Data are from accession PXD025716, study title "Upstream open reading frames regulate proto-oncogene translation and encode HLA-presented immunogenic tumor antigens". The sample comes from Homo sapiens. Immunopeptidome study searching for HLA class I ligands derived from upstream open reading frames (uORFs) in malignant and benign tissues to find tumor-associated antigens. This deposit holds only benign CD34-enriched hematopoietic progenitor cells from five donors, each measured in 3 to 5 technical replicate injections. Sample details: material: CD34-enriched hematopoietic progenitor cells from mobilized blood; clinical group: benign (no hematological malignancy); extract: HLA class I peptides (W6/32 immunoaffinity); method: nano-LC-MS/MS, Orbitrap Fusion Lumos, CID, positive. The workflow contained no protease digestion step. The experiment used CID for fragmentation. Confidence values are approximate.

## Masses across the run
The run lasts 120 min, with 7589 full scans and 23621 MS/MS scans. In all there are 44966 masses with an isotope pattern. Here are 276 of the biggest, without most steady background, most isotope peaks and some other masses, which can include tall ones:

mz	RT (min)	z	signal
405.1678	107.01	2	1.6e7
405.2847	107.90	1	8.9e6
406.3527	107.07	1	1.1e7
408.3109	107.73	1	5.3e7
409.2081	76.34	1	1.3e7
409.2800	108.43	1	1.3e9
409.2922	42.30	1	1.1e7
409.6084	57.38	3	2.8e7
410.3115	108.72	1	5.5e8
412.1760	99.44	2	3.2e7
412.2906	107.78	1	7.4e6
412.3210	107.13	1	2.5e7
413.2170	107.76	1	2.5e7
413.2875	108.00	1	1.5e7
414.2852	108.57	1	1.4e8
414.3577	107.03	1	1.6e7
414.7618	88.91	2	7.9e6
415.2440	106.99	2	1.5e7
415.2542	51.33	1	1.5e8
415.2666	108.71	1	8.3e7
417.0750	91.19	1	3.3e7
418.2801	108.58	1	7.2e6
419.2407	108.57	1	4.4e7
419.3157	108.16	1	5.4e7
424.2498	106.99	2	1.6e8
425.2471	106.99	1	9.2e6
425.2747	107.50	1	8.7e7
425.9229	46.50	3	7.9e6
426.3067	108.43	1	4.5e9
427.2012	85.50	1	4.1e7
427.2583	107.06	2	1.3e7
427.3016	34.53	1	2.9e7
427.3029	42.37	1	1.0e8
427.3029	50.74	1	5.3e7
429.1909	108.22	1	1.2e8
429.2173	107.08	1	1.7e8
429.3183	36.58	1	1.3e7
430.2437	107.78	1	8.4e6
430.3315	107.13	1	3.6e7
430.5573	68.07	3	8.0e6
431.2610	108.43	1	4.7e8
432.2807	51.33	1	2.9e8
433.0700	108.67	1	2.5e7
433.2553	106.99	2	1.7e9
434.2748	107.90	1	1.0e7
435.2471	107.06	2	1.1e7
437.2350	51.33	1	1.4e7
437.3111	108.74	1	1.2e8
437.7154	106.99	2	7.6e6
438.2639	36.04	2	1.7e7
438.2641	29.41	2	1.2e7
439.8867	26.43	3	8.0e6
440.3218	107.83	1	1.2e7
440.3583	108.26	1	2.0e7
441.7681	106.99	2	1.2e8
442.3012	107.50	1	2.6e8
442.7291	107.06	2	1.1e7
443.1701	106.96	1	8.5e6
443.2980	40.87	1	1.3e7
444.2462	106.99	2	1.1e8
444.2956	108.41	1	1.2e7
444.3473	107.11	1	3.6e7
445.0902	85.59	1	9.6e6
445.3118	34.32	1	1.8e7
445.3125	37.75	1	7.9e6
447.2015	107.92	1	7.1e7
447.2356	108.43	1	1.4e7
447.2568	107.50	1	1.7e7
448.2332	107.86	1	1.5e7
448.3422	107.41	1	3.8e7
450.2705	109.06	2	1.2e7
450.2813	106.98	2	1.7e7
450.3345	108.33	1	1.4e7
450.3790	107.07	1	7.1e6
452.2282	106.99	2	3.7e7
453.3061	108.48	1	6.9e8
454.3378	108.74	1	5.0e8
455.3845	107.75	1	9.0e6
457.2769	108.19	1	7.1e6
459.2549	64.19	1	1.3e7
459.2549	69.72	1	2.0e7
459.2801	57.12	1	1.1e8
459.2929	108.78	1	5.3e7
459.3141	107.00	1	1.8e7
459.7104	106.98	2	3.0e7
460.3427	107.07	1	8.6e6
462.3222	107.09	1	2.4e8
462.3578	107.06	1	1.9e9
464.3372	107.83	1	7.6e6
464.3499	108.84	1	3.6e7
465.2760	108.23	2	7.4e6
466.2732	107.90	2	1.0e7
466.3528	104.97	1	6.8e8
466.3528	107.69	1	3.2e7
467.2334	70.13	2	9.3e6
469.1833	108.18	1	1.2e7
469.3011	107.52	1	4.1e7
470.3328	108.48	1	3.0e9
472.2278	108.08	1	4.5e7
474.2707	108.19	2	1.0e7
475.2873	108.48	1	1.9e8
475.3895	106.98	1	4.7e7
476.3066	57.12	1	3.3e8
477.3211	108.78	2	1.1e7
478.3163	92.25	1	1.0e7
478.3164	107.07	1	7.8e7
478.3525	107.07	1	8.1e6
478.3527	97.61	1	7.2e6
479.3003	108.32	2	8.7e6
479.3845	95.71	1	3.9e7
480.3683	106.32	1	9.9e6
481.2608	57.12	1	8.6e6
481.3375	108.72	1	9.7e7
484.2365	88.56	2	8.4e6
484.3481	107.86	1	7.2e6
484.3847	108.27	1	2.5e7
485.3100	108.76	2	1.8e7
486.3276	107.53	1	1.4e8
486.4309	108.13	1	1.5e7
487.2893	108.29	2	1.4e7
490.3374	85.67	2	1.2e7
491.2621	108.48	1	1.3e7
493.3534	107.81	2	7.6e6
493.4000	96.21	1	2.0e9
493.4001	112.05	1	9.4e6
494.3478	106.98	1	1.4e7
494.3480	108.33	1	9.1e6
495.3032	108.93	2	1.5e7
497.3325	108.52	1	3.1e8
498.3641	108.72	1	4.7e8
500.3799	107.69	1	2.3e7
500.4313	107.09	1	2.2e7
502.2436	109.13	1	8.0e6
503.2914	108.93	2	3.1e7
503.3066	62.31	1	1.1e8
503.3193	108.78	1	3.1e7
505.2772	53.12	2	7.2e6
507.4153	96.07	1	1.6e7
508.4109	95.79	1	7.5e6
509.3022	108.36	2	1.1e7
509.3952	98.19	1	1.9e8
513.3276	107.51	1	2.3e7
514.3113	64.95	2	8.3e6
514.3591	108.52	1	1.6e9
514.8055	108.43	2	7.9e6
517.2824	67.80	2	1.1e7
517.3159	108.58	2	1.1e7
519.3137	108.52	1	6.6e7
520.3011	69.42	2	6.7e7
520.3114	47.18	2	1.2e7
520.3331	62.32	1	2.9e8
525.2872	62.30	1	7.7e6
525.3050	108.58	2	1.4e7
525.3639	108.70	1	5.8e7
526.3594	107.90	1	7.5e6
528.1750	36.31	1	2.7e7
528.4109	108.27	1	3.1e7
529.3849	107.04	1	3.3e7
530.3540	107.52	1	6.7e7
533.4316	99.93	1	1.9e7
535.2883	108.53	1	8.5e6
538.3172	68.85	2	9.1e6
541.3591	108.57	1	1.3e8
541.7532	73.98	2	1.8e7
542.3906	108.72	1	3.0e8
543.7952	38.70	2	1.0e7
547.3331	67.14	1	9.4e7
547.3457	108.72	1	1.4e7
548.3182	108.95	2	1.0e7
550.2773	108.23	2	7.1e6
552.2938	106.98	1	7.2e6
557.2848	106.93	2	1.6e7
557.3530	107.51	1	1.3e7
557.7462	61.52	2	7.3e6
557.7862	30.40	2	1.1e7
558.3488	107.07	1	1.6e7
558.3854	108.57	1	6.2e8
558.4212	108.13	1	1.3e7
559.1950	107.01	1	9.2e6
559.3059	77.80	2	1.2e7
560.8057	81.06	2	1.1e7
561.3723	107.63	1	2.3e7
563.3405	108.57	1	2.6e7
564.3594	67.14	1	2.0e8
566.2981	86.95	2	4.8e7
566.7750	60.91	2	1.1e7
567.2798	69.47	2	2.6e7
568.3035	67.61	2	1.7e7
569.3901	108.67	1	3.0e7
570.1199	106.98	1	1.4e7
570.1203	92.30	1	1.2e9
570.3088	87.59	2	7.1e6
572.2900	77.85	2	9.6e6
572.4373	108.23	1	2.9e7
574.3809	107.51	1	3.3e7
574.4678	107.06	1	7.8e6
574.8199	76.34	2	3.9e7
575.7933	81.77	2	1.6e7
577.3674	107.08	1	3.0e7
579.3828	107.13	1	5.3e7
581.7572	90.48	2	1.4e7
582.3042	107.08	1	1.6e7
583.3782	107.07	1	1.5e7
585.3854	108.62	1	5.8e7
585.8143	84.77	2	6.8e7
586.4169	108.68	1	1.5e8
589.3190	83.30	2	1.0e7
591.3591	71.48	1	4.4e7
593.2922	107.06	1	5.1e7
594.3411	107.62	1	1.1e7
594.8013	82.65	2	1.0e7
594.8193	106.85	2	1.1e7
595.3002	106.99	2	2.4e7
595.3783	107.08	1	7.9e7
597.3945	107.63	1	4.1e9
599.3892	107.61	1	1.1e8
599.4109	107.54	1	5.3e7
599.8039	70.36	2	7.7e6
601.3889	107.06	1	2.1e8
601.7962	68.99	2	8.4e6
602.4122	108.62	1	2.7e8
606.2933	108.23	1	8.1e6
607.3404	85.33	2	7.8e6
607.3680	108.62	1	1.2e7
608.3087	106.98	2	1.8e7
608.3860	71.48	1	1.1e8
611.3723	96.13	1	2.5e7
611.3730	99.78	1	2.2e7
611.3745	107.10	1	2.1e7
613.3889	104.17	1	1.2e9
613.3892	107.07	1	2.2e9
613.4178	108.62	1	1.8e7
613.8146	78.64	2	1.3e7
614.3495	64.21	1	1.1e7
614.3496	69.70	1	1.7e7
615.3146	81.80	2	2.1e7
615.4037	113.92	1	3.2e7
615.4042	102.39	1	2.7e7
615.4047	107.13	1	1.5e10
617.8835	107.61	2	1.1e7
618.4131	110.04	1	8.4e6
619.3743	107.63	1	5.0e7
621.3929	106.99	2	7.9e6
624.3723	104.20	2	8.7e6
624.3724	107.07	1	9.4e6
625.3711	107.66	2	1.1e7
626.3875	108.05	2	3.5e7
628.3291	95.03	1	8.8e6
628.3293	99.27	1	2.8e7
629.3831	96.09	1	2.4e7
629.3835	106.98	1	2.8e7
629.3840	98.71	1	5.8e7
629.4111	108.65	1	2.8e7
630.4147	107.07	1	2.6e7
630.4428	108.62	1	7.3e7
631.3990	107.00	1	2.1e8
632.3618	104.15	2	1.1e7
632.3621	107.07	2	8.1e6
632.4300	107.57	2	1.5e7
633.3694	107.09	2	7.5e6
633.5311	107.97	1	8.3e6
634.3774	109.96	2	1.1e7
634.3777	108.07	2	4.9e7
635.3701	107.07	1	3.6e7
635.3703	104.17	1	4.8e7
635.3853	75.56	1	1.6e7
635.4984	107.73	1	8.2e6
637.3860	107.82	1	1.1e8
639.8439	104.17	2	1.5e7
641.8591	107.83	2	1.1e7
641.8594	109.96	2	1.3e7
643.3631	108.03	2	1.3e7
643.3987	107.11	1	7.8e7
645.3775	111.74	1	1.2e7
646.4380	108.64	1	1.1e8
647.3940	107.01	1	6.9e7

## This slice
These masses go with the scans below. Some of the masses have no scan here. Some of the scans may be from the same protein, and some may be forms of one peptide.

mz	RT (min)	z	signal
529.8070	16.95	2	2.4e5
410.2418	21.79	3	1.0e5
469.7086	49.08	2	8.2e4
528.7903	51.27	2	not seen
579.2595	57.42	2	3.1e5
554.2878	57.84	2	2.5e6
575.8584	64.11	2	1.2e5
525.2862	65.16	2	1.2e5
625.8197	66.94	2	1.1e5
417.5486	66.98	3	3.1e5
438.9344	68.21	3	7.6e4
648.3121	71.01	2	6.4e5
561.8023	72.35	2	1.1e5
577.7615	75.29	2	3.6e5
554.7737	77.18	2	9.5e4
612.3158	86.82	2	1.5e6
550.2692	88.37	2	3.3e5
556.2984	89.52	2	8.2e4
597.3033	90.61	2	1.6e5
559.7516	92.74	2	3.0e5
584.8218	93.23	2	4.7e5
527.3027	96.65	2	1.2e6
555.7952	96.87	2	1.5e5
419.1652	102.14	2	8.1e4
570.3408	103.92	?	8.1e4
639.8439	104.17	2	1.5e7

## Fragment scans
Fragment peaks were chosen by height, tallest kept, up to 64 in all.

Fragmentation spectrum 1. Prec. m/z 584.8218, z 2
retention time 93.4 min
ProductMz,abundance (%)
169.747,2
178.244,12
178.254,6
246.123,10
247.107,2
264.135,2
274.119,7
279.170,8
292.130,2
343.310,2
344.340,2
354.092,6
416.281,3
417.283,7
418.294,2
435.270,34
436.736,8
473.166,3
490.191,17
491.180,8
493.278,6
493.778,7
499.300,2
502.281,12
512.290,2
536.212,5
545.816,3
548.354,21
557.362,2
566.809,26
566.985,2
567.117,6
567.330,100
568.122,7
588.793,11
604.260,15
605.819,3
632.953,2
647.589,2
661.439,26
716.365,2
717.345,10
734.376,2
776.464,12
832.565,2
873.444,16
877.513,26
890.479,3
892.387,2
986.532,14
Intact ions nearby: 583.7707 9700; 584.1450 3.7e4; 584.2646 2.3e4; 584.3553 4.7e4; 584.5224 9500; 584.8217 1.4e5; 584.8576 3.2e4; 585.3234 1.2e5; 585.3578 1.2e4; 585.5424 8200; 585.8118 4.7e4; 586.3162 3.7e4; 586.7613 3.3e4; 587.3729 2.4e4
Peptide call: QYTDLLRLF (99%)
Protein: Serine/threonine-protein phosphatase PP1-beta catalytic subunit (PPP1CB, P62140)
Explained peaks:
- a2+, 264.14
- b2-H2O+, 274.12
- y2+, 279.17
- b2+, 292.13
- y3+, 435.27
- b7-H2O++, 436.74
- b4-H2O+, 490.19
- b4-NH3+, 491.18
- b8-H2O++, 493.28
- b8-H2O++ M+1, 493.78
- b8++, 502.28
- y4+, 548.35
- b5-NH3+, 604.26
- y5+, 661.44
- b6-H2O+, 716.37
- b6-NH3+, 717.35
- b6+, 734.38
- y6+, 776.46
- b7-NH3+, 873.44
- y7+, 877.51
- b7+, 890.48
- b8-NH3+, 986.53

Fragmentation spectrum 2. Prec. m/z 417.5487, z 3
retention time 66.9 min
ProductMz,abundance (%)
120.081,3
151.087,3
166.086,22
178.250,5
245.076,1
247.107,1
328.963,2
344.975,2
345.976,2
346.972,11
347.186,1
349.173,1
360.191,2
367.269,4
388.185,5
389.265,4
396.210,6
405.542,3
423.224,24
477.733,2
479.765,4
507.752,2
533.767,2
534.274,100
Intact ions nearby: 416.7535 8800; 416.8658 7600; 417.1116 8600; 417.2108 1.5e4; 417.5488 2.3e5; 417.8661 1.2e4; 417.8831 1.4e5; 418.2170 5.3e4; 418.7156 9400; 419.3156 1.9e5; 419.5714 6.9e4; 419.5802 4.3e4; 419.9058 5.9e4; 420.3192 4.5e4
Peptide call: EYLSRHWLF (90%)
Protein: Vitamin K-dependent gamma-carboxylase (GGCX, P38435)
Explained peaks:
- immonium F, 120.08
- y1+, 166.09
- b3-H2O+, 388.19
- y6++, 423.22
- b7-H2O++, 477.73
- y7++, 479.77
- b8-H2O++, 534.27

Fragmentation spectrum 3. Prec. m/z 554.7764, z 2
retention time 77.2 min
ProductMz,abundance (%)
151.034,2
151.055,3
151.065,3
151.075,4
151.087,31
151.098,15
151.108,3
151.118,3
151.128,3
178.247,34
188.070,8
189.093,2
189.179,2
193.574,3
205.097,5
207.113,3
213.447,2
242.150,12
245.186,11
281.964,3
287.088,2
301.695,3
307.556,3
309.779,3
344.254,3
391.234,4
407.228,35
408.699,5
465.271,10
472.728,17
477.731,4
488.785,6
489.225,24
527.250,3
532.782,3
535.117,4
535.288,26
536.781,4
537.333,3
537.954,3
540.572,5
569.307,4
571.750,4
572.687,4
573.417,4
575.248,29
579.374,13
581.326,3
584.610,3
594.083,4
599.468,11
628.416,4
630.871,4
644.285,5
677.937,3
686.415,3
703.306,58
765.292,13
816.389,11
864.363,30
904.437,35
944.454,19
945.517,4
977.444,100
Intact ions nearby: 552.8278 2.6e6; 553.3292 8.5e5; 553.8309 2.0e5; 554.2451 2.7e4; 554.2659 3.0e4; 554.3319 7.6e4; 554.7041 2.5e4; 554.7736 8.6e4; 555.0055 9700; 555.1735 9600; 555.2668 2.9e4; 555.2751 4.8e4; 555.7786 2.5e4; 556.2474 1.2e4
Peptide call: none found

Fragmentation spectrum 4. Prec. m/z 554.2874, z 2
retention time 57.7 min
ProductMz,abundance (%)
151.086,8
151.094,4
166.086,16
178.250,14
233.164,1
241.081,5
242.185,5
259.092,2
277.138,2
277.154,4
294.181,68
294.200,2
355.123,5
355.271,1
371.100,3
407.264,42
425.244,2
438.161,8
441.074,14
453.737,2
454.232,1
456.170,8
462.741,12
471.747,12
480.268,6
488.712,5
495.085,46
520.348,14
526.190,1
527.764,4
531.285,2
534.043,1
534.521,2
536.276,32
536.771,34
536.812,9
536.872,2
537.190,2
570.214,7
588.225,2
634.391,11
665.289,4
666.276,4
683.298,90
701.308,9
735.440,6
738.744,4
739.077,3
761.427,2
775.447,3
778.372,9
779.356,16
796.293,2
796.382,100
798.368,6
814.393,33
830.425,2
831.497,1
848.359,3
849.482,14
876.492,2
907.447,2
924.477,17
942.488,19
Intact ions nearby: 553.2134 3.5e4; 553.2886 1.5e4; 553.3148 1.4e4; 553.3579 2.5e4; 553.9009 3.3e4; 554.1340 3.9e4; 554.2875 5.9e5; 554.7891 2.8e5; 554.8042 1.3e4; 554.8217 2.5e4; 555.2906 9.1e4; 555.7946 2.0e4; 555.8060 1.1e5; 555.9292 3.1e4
Peptide call: EENTNILKF (99%)
Protein: Tropomodulin-3 (TMOD3, Q9NYL9)
Explained peaks:
- y1+, 166.09
- b2-H2O+, 241.08
- int(LK), 242.19
- b2+, 259.09
- y2-NH3+, 277.15
- y2+, 294.18
- b3-H2O+, 355.12
- int(ILK), 355.27
- y3+, 407.26
- y7++, 425.24
- b4-H2O+, 456.17
- b8-H2O++, 462.74
- b8++, 471.75
- y4+, 520.35
- b5-H2O+, 570.21
- b5+, 588.23
- y5+, 634.39
- b6-H2O+, 683.30
- b6+, 701.31
- y6+, 735.44
- b7-H2O+, 796.38
- b7+, 814.39
- y7+, 849.48
- b8-H2O+, 924.48
- b8+, 942.49

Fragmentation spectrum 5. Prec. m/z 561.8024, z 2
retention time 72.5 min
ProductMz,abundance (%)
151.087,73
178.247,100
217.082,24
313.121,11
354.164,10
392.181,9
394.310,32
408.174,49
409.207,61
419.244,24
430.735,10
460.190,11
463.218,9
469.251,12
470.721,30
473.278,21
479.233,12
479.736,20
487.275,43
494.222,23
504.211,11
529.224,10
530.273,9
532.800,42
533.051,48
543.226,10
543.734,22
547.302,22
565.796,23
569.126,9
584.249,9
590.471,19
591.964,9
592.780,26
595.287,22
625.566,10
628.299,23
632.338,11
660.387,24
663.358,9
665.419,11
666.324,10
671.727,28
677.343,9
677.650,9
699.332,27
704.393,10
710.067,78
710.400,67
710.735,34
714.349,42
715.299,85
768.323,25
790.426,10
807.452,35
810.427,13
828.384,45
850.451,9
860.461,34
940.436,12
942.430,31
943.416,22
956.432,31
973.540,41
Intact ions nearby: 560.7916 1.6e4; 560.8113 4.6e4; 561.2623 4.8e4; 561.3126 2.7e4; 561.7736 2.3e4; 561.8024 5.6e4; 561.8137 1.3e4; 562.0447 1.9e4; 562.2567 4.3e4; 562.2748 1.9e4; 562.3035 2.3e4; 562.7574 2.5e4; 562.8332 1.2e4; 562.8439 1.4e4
Peptide call: SEVFLQRLM (99%)
Protein: RNA cytidine acetyltransferase (NAT10, Q9H0A0)
Explained peaks:
- b2+, 217.08
- y3+, 419.24
- b7++, 430.74
- b4+, 463.22
- b8++, 487.28
- y4-NH3+, 530.27
- y4+, 547.30
- y5+, 660.39
- y6-NH3+, 790.43
- y6+, 807.45
- b7+, 860.46
- b8+, 973.54

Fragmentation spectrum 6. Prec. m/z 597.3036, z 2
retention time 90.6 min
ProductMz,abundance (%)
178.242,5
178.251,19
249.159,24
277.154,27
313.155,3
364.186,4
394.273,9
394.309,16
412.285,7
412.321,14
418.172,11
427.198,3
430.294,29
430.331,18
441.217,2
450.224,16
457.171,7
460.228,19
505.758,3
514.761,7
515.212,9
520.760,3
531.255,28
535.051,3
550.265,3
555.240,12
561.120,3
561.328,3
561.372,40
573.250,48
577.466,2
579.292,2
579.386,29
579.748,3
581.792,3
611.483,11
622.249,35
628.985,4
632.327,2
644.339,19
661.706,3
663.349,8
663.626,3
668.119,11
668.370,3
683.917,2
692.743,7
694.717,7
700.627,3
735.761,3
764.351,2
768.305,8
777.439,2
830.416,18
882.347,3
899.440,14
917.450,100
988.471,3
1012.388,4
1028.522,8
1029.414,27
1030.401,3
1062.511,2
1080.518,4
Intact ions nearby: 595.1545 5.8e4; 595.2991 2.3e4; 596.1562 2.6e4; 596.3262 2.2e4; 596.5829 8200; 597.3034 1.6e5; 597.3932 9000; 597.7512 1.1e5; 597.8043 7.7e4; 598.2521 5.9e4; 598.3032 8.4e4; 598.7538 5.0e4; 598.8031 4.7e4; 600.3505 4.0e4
Peptide call: IYSWILDHF (99%)
Protein: Forkhead box protein N2 (FOXN2, P32314)
Explained peaks:
- a2+, 249.16
- b2+, 277.15
- b3+, 364.19
- y3+, 418.17
- y7-H2O++, 450.22
- b8-H2O++, 505.76
- b8++, 514.76
- y4+, 531.26
- b4+, 550.27
- y5+, 644.34
- b5+, 663.35
- y6+, 830.42
- y7-H2O+, 899.44
- y7+, 917.45
- b8+, 1028.52
- y8-H2O+, 1062.51
- y8+, 1080.52

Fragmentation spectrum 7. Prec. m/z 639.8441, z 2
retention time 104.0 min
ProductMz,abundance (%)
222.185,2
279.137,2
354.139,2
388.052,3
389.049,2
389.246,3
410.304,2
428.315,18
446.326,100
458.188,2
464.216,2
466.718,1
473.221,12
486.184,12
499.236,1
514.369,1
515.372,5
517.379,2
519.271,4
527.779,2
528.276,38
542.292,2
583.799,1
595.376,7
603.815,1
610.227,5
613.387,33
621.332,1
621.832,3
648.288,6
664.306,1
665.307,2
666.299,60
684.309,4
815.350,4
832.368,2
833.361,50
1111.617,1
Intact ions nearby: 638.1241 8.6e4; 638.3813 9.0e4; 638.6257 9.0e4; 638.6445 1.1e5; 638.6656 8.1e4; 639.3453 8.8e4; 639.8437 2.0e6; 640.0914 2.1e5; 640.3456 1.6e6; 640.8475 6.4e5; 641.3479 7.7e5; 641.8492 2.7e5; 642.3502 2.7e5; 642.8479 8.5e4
Peptide call: no peptide assigned

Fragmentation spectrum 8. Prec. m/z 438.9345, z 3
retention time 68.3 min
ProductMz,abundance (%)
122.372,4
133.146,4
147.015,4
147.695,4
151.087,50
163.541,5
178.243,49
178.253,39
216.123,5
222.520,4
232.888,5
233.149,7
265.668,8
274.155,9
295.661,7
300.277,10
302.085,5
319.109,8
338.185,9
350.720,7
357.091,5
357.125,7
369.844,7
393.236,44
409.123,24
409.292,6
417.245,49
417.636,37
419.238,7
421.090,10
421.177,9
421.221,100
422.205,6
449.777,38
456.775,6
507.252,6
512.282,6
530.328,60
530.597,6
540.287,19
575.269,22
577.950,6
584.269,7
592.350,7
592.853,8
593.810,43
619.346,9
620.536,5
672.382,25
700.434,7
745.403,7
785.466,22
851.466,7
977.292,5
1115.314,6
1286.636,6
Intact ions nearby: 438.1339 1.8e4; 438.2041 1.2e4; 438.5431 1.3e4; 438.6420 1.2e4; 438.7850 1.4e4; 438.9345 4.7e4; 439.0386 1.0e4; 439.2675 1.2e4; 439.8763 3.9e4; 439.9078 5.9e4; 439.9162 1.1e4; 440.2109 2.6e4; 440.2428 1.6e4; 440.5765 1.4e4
Peptide call: RYVPVGLLERL (99%)
Protein: tRNA-dihydrouridine(47) synthase [NAD(P)(+)]-like (DUS3L, Q96G46)
Explained peaks:
- y4++, 265.67
- y6++, 350.72
- b7++, 393.24
- y3+, 417.25
- b3+, 419.24
- b8++, 449.78
- y4+, 530.33
- b10++, 592.35
- b10++ M+1, 592.85
- b6+, 672.38
- y6+, 700.43
- b7+, 785.47

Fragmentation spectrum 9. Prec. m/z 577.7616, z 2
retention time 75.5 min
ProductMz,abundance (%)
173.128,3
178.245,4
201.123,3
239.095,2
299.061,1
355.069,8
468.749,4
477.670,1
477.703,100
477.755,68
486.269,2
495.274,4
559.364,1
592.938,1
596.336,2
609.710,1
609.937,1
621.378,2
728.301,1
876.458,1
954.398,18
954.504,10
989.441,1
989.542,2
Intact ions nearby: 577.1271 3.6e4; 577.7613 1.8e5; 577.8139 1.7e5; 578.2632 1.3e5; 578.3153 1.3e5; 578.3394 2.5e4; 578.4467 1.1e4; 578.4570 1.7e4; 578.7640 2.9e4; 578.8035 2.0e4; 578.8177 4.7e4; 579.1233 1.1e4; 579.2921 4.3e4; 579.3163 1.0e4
Peptide call: SLPEDFYHF (90%)
Protein: Histone PARylation factor 1 (HPF1, Q9NWY4) (or a close relative)
Explained peaks:
- a2+, 173.13
- b2+, 201.12
- y7++, 477.70
- y5+, 728.30
- y7+, 954.40
- b8+, 989.44

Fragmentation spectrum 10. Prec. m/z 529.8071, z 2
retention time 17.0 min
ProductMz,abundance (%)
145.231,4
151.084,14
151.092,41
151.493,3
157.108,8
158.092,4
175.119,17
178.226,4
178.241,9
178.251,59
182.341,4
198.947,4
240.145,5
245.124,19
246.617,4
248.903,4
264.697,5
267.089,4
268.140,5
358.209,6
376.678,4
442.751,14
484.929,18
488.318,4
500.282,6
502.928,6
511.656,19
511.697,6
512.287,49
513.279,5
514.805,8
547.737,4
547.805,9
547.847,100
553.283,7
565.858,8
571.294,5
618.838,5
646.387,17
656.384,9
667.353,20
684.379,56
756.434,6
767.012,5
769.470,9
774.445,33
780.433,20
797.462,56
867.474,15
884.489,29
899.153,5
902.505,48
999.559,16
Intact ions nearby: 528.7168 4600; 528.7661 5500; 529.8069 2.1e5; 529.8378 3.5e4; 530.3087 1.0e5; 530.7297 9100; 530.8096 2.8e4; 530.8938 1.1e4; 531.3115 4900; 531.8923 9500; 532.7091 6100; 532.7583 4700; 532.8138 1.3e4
Peptide call: RQQASIISR (99%)
Protein: Intraflagellar transport protein 81 homolog (IFT81, Q8WYA0)
Explained peaks:
- y1-H2O+, 157.11
- y1-NH3+, 158.09
- y1+, 175.12
- y2-NH3+, 245.12
- b2-NH3+, 268.14
- y3-NH3+, 358.21
- b8++, 442.75
- y4+, 488.32
- b5-H2O+, 553.28
- b5+, 571.29
- y6+, 646.39
- a6+, 656.38
- b6-NH3+, 667.35
- b6+, 684.38
- y7-H2O+, 756.43
- a7+, 769.47
- y7+, 774.45
- b7-NH3+, 780.43
- b7+, 797.46
- b8-NH3+, 867.47
- b8+, 884.49
- y8+, 902.51

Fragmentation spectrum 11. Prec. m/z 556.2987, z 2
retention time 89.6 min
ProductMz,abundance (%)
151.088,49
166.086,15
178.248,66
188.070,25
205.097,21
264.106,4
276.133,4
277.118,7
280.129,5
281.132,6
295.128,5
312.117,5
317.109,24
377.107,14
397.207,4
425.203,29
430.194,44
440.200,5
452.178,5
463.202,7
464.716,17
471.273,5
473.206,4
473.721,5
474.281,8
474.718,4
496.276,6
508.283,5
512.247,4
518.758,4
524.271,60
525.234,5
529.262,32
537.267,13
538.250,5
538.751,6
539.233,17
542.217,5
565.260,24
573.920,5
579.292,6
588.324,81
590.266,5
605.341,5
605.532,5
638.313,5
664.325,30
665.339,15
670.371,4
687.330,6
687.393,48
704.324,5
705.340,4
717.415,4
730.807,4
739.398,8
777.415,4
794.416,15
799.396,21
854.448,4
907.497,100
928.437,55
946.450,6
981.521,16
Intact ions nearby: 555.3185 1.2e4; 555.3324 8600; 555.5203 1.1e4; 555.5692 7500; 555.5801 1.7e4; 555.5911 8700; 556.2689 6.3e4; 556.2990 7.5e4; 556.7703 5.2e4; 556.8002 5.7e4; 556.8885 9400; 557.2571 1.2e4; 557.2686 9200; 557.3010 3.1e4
Peptide call: (pyro)-QEALVNRLW (99%)
Protein: Coiled-coil domain-containing protein 6 (CCDC6, Q16204)
Explained peaks:
- y1+, 205.10
- b3+, 312.12
- a4+, 397.21
- b4+, 425.20
- y3+, 474.28
- a5+, 496.28
- b5+, 524.27
- y4+, 588.32
- b6+, 638.31
- y5-NH3+, 670.37
- y5+, 687.39
- b7+, 794.42
- b8+, 907.50

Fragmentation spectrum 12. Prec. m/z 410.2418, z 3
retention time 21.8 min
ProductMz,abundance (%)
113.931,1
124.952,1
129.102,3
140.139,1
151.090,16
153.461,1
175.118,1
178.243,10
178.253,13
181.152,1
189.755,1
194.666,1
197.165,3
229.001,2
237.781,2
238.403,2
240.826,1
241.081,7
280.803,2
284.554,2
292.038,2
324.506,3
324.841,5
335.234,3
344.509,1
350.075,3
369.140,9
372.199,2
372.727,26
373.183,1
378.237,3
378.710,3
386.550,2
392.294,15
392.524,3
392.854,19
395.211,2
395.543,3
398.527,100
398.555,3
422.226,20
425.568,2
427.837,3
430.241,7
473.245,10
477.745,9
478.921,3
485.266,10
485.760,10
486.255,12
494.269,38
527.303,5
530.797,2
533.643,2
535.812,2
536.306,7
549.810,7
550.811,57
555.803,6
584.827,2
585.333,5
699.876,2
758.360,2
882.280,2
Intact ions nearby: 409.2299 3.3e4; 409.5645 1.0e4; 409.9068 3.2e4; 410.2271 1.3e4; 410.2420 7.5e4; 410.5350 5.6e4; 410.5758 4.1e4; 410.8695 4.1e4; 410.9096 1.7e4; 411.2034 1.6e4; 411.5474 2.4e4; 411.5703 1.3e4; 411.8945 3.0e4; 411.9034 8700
Peptide call: KIQDSLGGRVR (95%)
Protein: Long-chain-fatty-acid--CoA ligase 5 (ACSL5, Q9ULC5)
Explained peaks:
- y1+, 175.12
- y7++, 372.73
- y8++, 430.24
- b4+, 485.27
- y9-NH3++, 485.76
- y9++, 494.27
- y5-NH3+, 527.30
- y10++, 550.81

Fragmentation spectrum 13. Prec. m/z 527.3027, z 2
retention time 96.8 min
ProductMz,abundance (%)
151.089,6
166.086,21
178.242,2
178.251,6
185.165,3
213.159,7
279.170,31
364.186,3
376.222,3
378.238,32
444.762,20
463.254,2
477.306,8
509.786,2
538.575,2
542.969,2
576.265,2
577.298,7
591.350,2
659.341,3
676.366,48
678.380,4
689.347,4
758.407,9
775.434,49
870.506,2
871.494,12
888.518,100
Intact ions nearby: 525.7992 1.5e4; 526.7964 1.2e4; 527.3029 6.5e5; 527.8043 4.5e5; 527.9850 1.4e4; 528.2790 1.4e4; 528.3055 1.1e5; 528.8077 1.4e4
Peptide call: VYLSNVVLF (99%)
Protein: Solute carrier family 12 member 6 (SLC12A6, Q9UHW9)
Explained peaks:
- y1+, 166.09
- int(VL-CO), 185.17
- int(VL), 213.16
- y2+, 279.17
- int(YLS), 364.19
- b3+, 376.22
- y3+, 378.24
- b4+, 463.25
- y4+, 477.31
- b5+, 577.30
- y5+, 591.35
- b6-NH3+, 659.34
- b6+, 676.37
- y6+, 678.38
- b7-NH3+, 758.41
- b7+, 775.43
- b8-H2O+, 870.51
- b8-NH3+, 871.49
- b8+, 888.52

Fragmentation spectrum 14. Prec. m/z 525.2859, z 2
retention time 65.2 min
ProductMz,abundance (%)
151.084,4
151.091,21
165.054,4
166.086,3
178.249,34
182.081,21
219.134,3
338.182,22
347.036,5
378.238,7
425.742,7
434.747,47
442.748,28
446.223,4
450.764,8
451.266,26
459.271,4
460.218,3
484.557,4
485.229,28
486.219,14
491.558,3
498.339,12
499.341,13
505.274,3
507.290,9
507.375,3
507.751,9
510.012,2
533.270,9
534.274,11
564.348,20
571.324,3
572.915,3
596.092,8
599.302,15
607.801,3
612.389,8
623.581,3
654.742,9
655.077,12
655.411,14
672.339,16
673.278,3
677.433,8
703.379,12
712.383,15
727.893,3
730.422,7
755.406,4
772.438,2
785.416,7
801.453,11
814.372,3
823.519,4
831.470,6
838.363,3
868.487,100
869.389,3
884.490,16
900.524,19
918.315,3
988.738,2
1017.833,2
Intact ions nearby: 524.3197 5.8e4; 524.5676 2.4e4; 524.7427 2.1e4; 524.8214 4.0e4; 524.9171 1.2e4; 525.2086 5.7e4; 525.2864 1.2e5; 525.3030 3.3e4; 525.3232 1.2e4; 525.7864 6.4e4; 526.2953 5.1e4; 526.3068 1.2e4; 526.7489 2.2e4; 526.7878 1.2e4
Peptide call: ADADLLLRY (95%)
Protein: CCR4-NOT transcription complex subunit 1 (CNOT1, A5YKK6)
Explained peaks:
- y1+, 182.08
- y2+, 338.18
- b8-H2O++, 425.74
- b8++, 434.75
- y3+, 451.27
- b5+, 486.22
- y4+, 564.35
- b6+, 599.30
- y5+, 677.43
- b7+, 712.38
- b8+, 868.49

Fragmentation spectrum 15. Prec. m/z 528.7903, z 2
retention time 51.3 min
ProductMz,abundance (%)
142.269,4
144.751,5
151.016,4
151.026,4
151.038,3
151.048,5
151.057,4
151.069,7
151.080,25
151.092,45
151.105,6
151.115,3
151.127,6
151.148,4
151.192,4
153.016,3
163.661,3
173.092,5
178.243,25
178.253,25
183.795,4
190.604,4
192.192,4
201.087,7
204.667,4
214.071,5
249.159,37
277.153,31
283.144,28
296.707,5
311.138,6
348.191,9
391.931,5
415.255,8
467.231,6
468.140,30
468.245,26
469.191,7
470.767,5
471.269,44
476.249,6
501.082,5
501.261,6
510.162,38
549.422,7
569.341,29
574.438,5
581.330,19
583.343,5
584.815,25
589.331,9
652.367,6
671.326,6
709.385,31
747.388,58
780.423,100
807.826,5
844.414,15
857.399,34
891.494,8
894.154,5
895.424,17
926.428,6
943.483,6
Peptide call: IYAGAIKSSF (99%)
Protein: Solute carrier family 12 member 6 (SLC12A6, Q9UHW9)
Explained peaks:
- a2+, 249.16
- b2+, 277.15
- b3+, 348.19
- y4+, 468.25
- b5+, 476.25
- y5+, 581.33
- b6+, 589.33
- y6+, 652.37
- y7+, 709.39
- y8+, 780.42
- b9+, 891.49
- y9+, 943.48

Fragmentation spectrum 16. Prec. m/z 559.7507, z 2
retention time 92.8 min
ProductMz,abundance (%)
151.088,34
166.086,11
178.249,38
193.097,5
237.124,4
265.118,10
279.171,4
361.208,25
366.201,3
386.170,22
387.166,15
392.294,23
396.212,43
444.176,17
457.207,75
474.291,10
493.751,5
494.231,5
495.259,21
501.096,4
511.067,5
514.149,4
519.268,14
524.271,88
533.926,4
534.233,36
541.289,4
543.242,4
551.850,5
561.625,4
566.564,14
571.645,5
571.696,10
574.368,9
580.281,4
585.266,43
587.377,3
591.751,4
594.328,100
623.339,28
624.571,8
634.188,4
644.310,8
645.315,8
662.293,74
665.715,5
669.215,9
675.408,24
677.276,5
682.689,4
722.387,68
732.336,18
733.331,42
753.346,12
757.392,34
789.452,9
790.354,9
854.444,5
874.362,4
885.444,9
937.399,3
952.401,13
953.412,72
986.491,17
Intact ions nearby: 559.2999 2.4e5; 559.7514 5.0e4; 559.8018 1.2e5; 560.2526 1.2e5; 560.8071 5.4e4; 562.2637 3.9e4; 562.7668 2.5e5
Peptide call: AEWFQAGYF (99%)
Protein: GRB10-interacting GYF protein 1 (GIGYF1, O75420) (or a close relative)
Explained peaks:
- y1+, 166.09
- y3+, 386.17
- b3+, 387.17
- y4+, 457.21
- b4+, 534.23
- y5+, 585.27
- b5+, 662.29
- y6+, 732.34
- b6+, 733.33
- b7+, 790.35
- b8+, 953.41
Further peaks fit a co-eluting peptide: FYALVQYTL, 2+, precursor 559.30. Ions: y3+ 396.21, b4+ 495.26, y4+ 524.27, b5+ 594.33, y5+ 623.34, b6+ 722.39, b7+ 885.44, b8+ 986.49

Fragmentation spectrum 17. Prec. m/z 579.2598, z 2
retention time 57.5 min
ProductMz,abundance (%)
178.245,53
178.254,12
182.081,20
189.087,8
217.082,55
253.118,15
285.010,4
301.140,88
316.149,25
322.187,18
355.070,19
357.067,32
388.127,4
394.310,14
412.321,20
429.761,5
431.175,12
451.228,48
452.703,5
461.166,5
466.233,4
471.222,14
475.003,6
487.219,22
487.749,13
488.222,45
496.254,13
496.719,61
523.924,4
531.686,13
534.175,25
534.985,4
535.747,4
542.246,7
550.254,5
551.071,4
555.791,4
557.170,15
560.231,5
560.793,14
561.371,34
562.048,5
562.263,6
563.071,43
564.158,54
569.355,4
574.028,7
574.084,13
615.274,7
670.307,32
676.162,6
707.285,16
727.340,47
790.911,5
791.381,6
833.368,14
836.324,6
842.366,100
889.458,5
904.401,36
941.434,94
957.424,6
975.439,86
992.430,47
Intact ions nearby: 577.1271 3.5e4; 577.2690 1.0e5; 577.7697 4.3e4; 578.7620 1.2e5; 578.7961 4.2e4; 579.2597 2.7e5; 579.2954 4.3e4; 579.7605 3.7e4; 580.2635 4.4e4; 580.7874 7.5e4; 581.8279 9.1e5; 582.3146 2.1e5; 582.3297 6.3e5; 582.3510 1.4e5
Peptide call: SEVDFEERF (99%)
Protein: Protein capicua homolog (CIC, Q96RK0)
Explained peaks:
- a2+, 189.09
- b2+, 217.08
- b3+, 316.15
- y2+, 322.19
- b4+, 431.18
- y3+, 451.23
- y7++, 471.22
- b8++, 496.72
- y8++, 535.75
- b5-H2O+, 560.23
- y4-H2O+, 562.26
- b6+, 707.29
- y5+, 727.34
- b7+, 836.32
- y6+, 842.37
- y7+, 941.43
- b8+, 992.43
Further peaks fit a co-eluting peptide: EESPVQYAAY, 2+, precursor 578.76. Ions: y1+ 182.08, y2+ 253.12, y4+ 487.22, b5+ 542.25, y5+ 615.27, b6+ 670.31, b7+ 833.37, b8+ 904.40, b9+ 975.44

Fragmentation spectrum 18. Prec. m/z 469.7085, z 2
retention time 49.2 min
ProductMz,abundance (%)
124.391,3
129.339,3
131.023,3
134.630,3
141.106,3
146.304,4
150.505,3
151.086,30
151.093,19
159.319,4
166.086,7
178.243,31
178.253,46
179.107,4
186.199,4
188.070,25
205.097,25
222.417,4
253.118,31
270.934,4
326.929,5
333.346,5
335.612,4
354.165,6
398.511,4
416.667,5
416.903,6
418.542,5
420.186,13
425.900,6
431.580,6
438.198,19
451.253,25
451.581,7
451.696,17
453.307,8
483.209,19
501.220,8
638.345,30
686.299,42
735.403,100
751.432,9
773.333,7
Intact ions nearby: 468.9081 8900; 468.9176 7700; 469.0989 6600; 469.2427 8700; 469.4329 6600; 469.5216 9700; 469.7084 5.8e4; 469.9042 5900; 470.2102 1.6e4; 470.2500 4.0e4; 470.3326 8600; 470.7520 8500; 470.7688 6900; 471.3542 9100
Peptide call: EELEGQSF (85%); or other (15%)
Protein: GTPase IMAP family member 7 (GIMAP7, Q8NHV1)
Explained peaks:
- y1+, 166.09
- y2+, 253.12
- b3-H2O+, 354.17
- y4-H2O+, 420.19
- y4+, 438.20
- b4-H2O+, 483.21
- b4+, 501.22
- b6+, 686.30
- b7+, 773.33

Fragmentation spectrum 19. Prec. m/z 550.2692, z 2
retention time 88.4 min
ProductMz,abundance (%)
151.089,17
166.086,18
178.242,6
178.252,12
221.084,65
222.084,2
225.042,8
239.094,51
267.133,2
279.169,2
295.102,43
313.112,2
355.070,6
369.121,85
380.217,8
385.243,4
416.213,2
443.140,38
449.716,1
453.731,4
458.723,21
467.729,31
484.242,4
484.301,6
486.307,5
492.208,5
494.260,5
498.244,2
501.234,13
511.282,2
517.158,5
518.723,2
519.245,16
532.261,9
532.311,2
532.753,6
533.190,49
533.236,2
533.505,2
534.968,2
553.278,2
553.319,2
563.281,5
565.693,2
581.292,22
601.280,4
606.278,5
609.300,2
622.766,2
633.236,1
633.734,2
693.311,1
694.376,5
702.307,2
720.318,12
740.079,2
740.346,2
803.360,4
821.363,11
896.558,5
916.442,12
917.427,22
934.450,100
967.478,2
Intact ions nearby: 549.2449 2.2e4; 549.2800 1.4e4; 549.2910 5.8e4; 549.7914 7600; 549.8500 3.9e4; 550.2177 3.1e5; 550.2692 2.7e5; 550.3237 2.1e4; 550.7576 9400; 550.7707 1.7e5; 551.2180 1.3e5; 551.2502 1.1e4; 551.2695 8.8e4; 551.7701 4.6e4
Peptide call: EEFISNTLF (99%)
Protein: Coiled-coil domain-containing protein 6 (CCDC6, Q16204)
Explained peaks:
- y1+, 166.09
- y2+, 279.17
- y3+, 380.22
- int(ISNT), 416.21
- y4+, 494.26
- b4-H2O+, 501.23
- b4+, 519.25
- y5-H2O+, 563.28
- y5+, 581.29
- b5+, 606.28
- y6+, 694.38
- b6-H2O+, 702.31
- b6+, 720.32
- b7-H2O+, 803.36
- b7+, 821.36
- b8-H2O+, 916.44
- b8-NH3+, 917.43
- b8+, 934.45

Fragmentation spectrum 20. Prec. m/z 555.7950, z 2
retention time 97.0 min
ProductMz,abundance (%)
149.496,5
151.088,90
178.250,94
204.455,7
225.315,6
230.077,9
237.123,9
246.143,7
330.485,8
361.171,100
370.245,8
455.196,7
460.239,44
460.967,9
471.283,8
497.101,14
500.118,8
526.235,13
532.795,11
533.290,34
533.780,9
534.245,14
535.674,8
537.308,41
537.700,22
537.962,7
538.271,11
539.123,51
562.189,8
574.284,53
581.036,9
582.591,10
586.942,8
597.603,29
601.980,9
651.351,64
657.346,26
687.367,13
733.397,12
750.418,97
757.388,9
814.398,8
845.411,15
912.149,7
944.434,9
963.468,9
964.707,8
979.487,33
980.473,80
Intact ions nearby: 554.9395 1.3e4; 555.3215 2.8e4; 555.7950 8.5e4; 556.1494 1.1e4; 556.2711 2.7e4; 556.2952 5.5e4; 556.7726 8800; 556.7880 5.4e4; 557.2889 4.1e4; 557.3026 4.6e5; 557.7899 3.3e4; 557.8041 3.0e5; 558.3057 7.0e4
Peptide call: FYLLNVDNI (99%)
Protein: Amyloid protein-binding protein 2 (APPBP2, Q92624)
Explained peaks:
- y2+, 246.14
- y3+, 361.17
- y4+, 460.24
- b4+, 537.31
- y5+, 574.28
- b5+, 651.35
- y6+, 687.37
- b6-NH3+, 733.40
- b6+, 750.42
- b8+, 979.49

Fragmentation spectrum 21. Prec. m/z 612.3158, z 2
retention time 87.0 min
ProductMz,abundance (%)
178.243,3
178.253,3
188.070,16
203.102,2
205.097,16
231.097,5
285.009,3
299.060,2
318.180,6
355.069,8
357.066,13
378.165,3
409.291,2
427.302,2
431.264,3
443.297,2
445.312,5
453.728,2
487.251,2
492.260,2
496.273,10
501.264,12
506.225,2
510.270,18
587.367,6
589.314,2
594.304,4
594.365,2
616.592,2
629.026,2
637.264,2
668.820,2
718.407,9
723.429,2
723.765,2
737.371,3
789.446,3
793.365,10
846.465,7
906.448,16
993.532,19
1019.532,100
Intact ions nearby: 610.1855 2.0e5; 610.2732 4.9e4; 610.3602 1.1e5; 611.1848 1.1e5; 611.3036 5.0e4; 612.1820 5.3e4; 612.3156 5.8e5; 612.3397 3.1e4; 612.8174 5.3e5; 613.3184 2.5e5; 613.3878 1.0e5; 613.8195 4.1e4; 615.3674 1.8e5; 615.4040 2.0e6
Peptide call: TEFQMRLLW (99%)
Protein: SH2 domain-containing protein 3C (SH2D3C, Q8N5H7) (or a close relative)
Explained peaks:
- a2+, 203.10
- y1+, 205.10
- b2+, 231.10
- y2+, 318.18
- b3+, 378.17
- y3+, 431.26
- b7++, 453.73
- b8-H2O++, 501.26
- b4+, 506.23
- b8++, 510.27
- y4+, 587.37
- b5+, 637.26
- y5+, 718.41
- b6+, 793.37
- y6+, 846.47
- b7+, 906.45
- y7+, 993.53
- b8+, 1019.53

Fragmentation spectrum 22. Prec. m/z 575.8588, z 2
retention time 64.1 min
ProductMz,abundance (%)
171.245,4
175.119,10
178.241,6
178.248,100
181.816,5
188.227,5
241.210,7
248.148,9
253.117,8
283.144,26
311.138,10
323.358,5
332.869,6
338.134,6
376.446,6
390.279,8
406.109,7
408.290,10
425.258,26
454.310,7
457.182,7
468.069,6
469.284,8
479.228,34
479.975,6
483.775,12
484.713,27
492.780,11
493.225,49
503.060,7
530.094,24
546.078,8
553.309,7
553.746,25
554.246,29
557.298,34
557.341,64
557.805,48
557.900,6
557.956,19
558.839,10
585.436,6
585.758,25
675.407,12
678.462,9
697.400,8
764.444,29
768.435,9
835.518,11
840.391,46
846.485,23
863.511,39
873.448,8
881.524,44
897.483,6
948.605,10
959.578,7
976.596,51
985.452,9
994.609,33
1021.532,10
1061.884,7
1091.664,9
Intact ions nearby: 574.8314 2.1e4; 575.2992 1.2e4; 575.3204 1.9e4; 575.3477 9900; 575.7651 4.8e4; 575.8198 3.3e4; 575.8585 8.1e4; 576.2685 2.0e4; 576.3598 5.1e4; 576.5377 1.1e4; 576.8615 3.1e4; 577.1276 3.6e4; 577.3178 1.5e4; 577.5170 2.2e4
Peptide call: RLIAYFVLR (99%)
Protein: ATP-binding cassette sub-family G member 1 (ABCG1, P45844)
Explained peaks:
- y1+, 175.12
- b4+, 454.31
- y5+, 697.40
- b6+, 764.44
- y6+, 768.44
- a7+, 835.52
- b7-NH3+, 846.49
- b7+, 863.51
- y7+, 881.52
- a8+, 948.61
- b8-NH3+, 959.58
- b8+, 976.60
- y8+, 994.61

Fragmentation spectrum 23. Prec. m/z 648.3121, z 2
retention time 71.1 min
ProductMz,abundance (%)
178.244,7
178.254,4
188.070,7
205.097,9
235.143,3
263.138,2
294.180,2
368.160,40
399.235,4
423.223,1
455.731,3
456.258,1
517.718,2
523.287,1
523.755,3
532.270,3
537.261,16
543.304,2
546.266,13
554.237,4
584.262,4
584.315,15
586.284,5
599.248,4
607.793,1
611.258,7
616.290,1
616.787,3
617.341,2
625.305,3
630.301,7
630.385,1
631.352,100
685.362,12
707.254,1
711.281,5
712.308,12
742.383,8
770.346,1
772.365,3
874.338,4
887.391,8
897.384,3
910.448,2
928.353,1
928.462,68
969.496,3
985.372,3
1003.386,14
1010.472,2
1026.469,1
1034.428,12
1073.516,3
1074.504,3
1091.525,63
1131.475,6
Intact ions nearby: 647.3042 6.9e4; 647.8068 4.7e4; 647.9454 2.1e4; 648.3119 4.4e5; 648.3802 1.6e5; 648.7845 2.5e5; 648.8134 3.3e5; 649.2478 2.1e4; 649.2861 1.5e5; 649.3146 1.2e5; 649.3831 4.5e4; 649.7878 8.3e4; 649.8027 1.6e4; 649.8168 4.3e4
Peptide call: RELGQTGWYW (99%)
Protein: Suppressor of cytokine signaling 2 (SOCS2, O14508)
Explained peaks:
- y1+, 205.10
- y2+, 368.16
- b3+, 399.24
- b8-H2O++, 455.73
- b4+, 456.26
- b9-H2O++, 537.26
- b9++, 546.27
- y3+, 554.24
- b5+, 584.32
- y4+, 611.26
- b6+, 685.36
- y5+, 712.31
- b7+, 742.38
- y7+, 897.38
- b8-H2O+, 910.45
- b8+, 928.46
- y8+, 1010.47
- b9-H2O+, 1073.52
- b9-NH3+, 1074.50
- b9+, 1091.53
Further peaks fit a co-eluting peptide: VYM(ox)DWYEKF, 2+, precursor 648.78. Ions: b2+ 263.14, y2+ 294.18, y3+ 423.22, y4+ 586.28, b5+ 711.28, y5+ 772.37, b6+ 874.34, y6+ 887.39, b7+ 1003.39, y7+ 1034.43, b8+ 1131.48

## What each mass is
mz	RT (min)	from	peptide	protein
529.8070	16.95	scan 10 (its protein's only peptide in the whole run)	RQQASIISR	IFT81 (rests on one peptide)
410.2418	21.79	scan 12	KIQDSLGGRVR	ACSL5
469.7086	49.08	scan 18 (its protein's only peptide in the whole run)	EELEGQSF	GIMAP7 (rests on one peptide)
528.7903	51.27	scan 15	IYAGAIKSSF	SLC12A6
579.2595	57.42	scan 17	SEVDFEERF	CIC
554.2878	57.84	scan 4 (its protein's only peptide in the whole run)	EENTNILKF	TMOD3 (rests on one peptide)
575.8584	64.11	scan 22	RLIAYFVLR	ABCG1
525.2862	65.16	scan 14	ADADLLLRY	CNOT1
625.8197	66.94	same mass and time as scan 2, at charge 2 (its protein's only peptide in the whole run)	EYLSRHWLF	GGCX (rests on one peptide)
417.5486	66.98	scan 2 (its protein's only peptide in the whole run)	EYLSRHWLF	GGCX (rests on one peptide)
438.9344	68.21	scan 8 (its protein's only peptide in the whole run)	RYVPVGLLERL	DUS3L (rests on one peptide)
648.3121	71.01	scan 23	RELGQTGWYW	SOCS2
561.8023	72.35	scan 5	SEVFLQRLM	NAT10
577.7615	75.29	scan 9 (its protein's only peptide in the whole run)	SLPEDFYHF	HPF1 (or a close relative) (rests on one peptide)
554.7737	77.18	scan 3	not assigned	-
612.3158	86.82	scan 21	TEFQMRLLW	SH2D3C (or a close relative)
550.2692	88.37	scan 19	EEFISNTLF	CCDC6
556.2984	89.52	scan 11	(pyro)-QEALVNRLW	CCDC6
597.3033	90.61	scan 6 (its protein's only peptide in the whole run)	IYSWILDHF	FOXN2 (rests on one peptide)
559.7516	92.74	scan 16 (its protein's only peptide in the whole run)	AEWFQAGYF	GIGYF1 (or a close relative) (rests on one peptide)
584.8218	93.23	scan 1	QYTDLLRLF	PPP1CB
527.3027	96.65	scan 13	VYLSNVVLF	SLC12A6
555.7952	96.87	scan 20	FYLLNVDNI	APPBP2
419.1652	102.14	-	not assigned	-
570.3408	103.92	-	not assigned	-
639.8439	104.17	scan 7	not assigned	-

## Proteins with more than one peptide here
- Scans 11 and 19: 2 peptides of Coiled-coil domain-containing protein 6 (CCDC6, Q16204). These scans cover residues 109-117 and 210-218 of its 474 residues.
- Scans 13 and 15: 2 peptides of Solute carrier family 12 member 6 (SLC12A6, Q9UHW9). These scans cover residues 358-367 and 530-538 of its 1150 residues.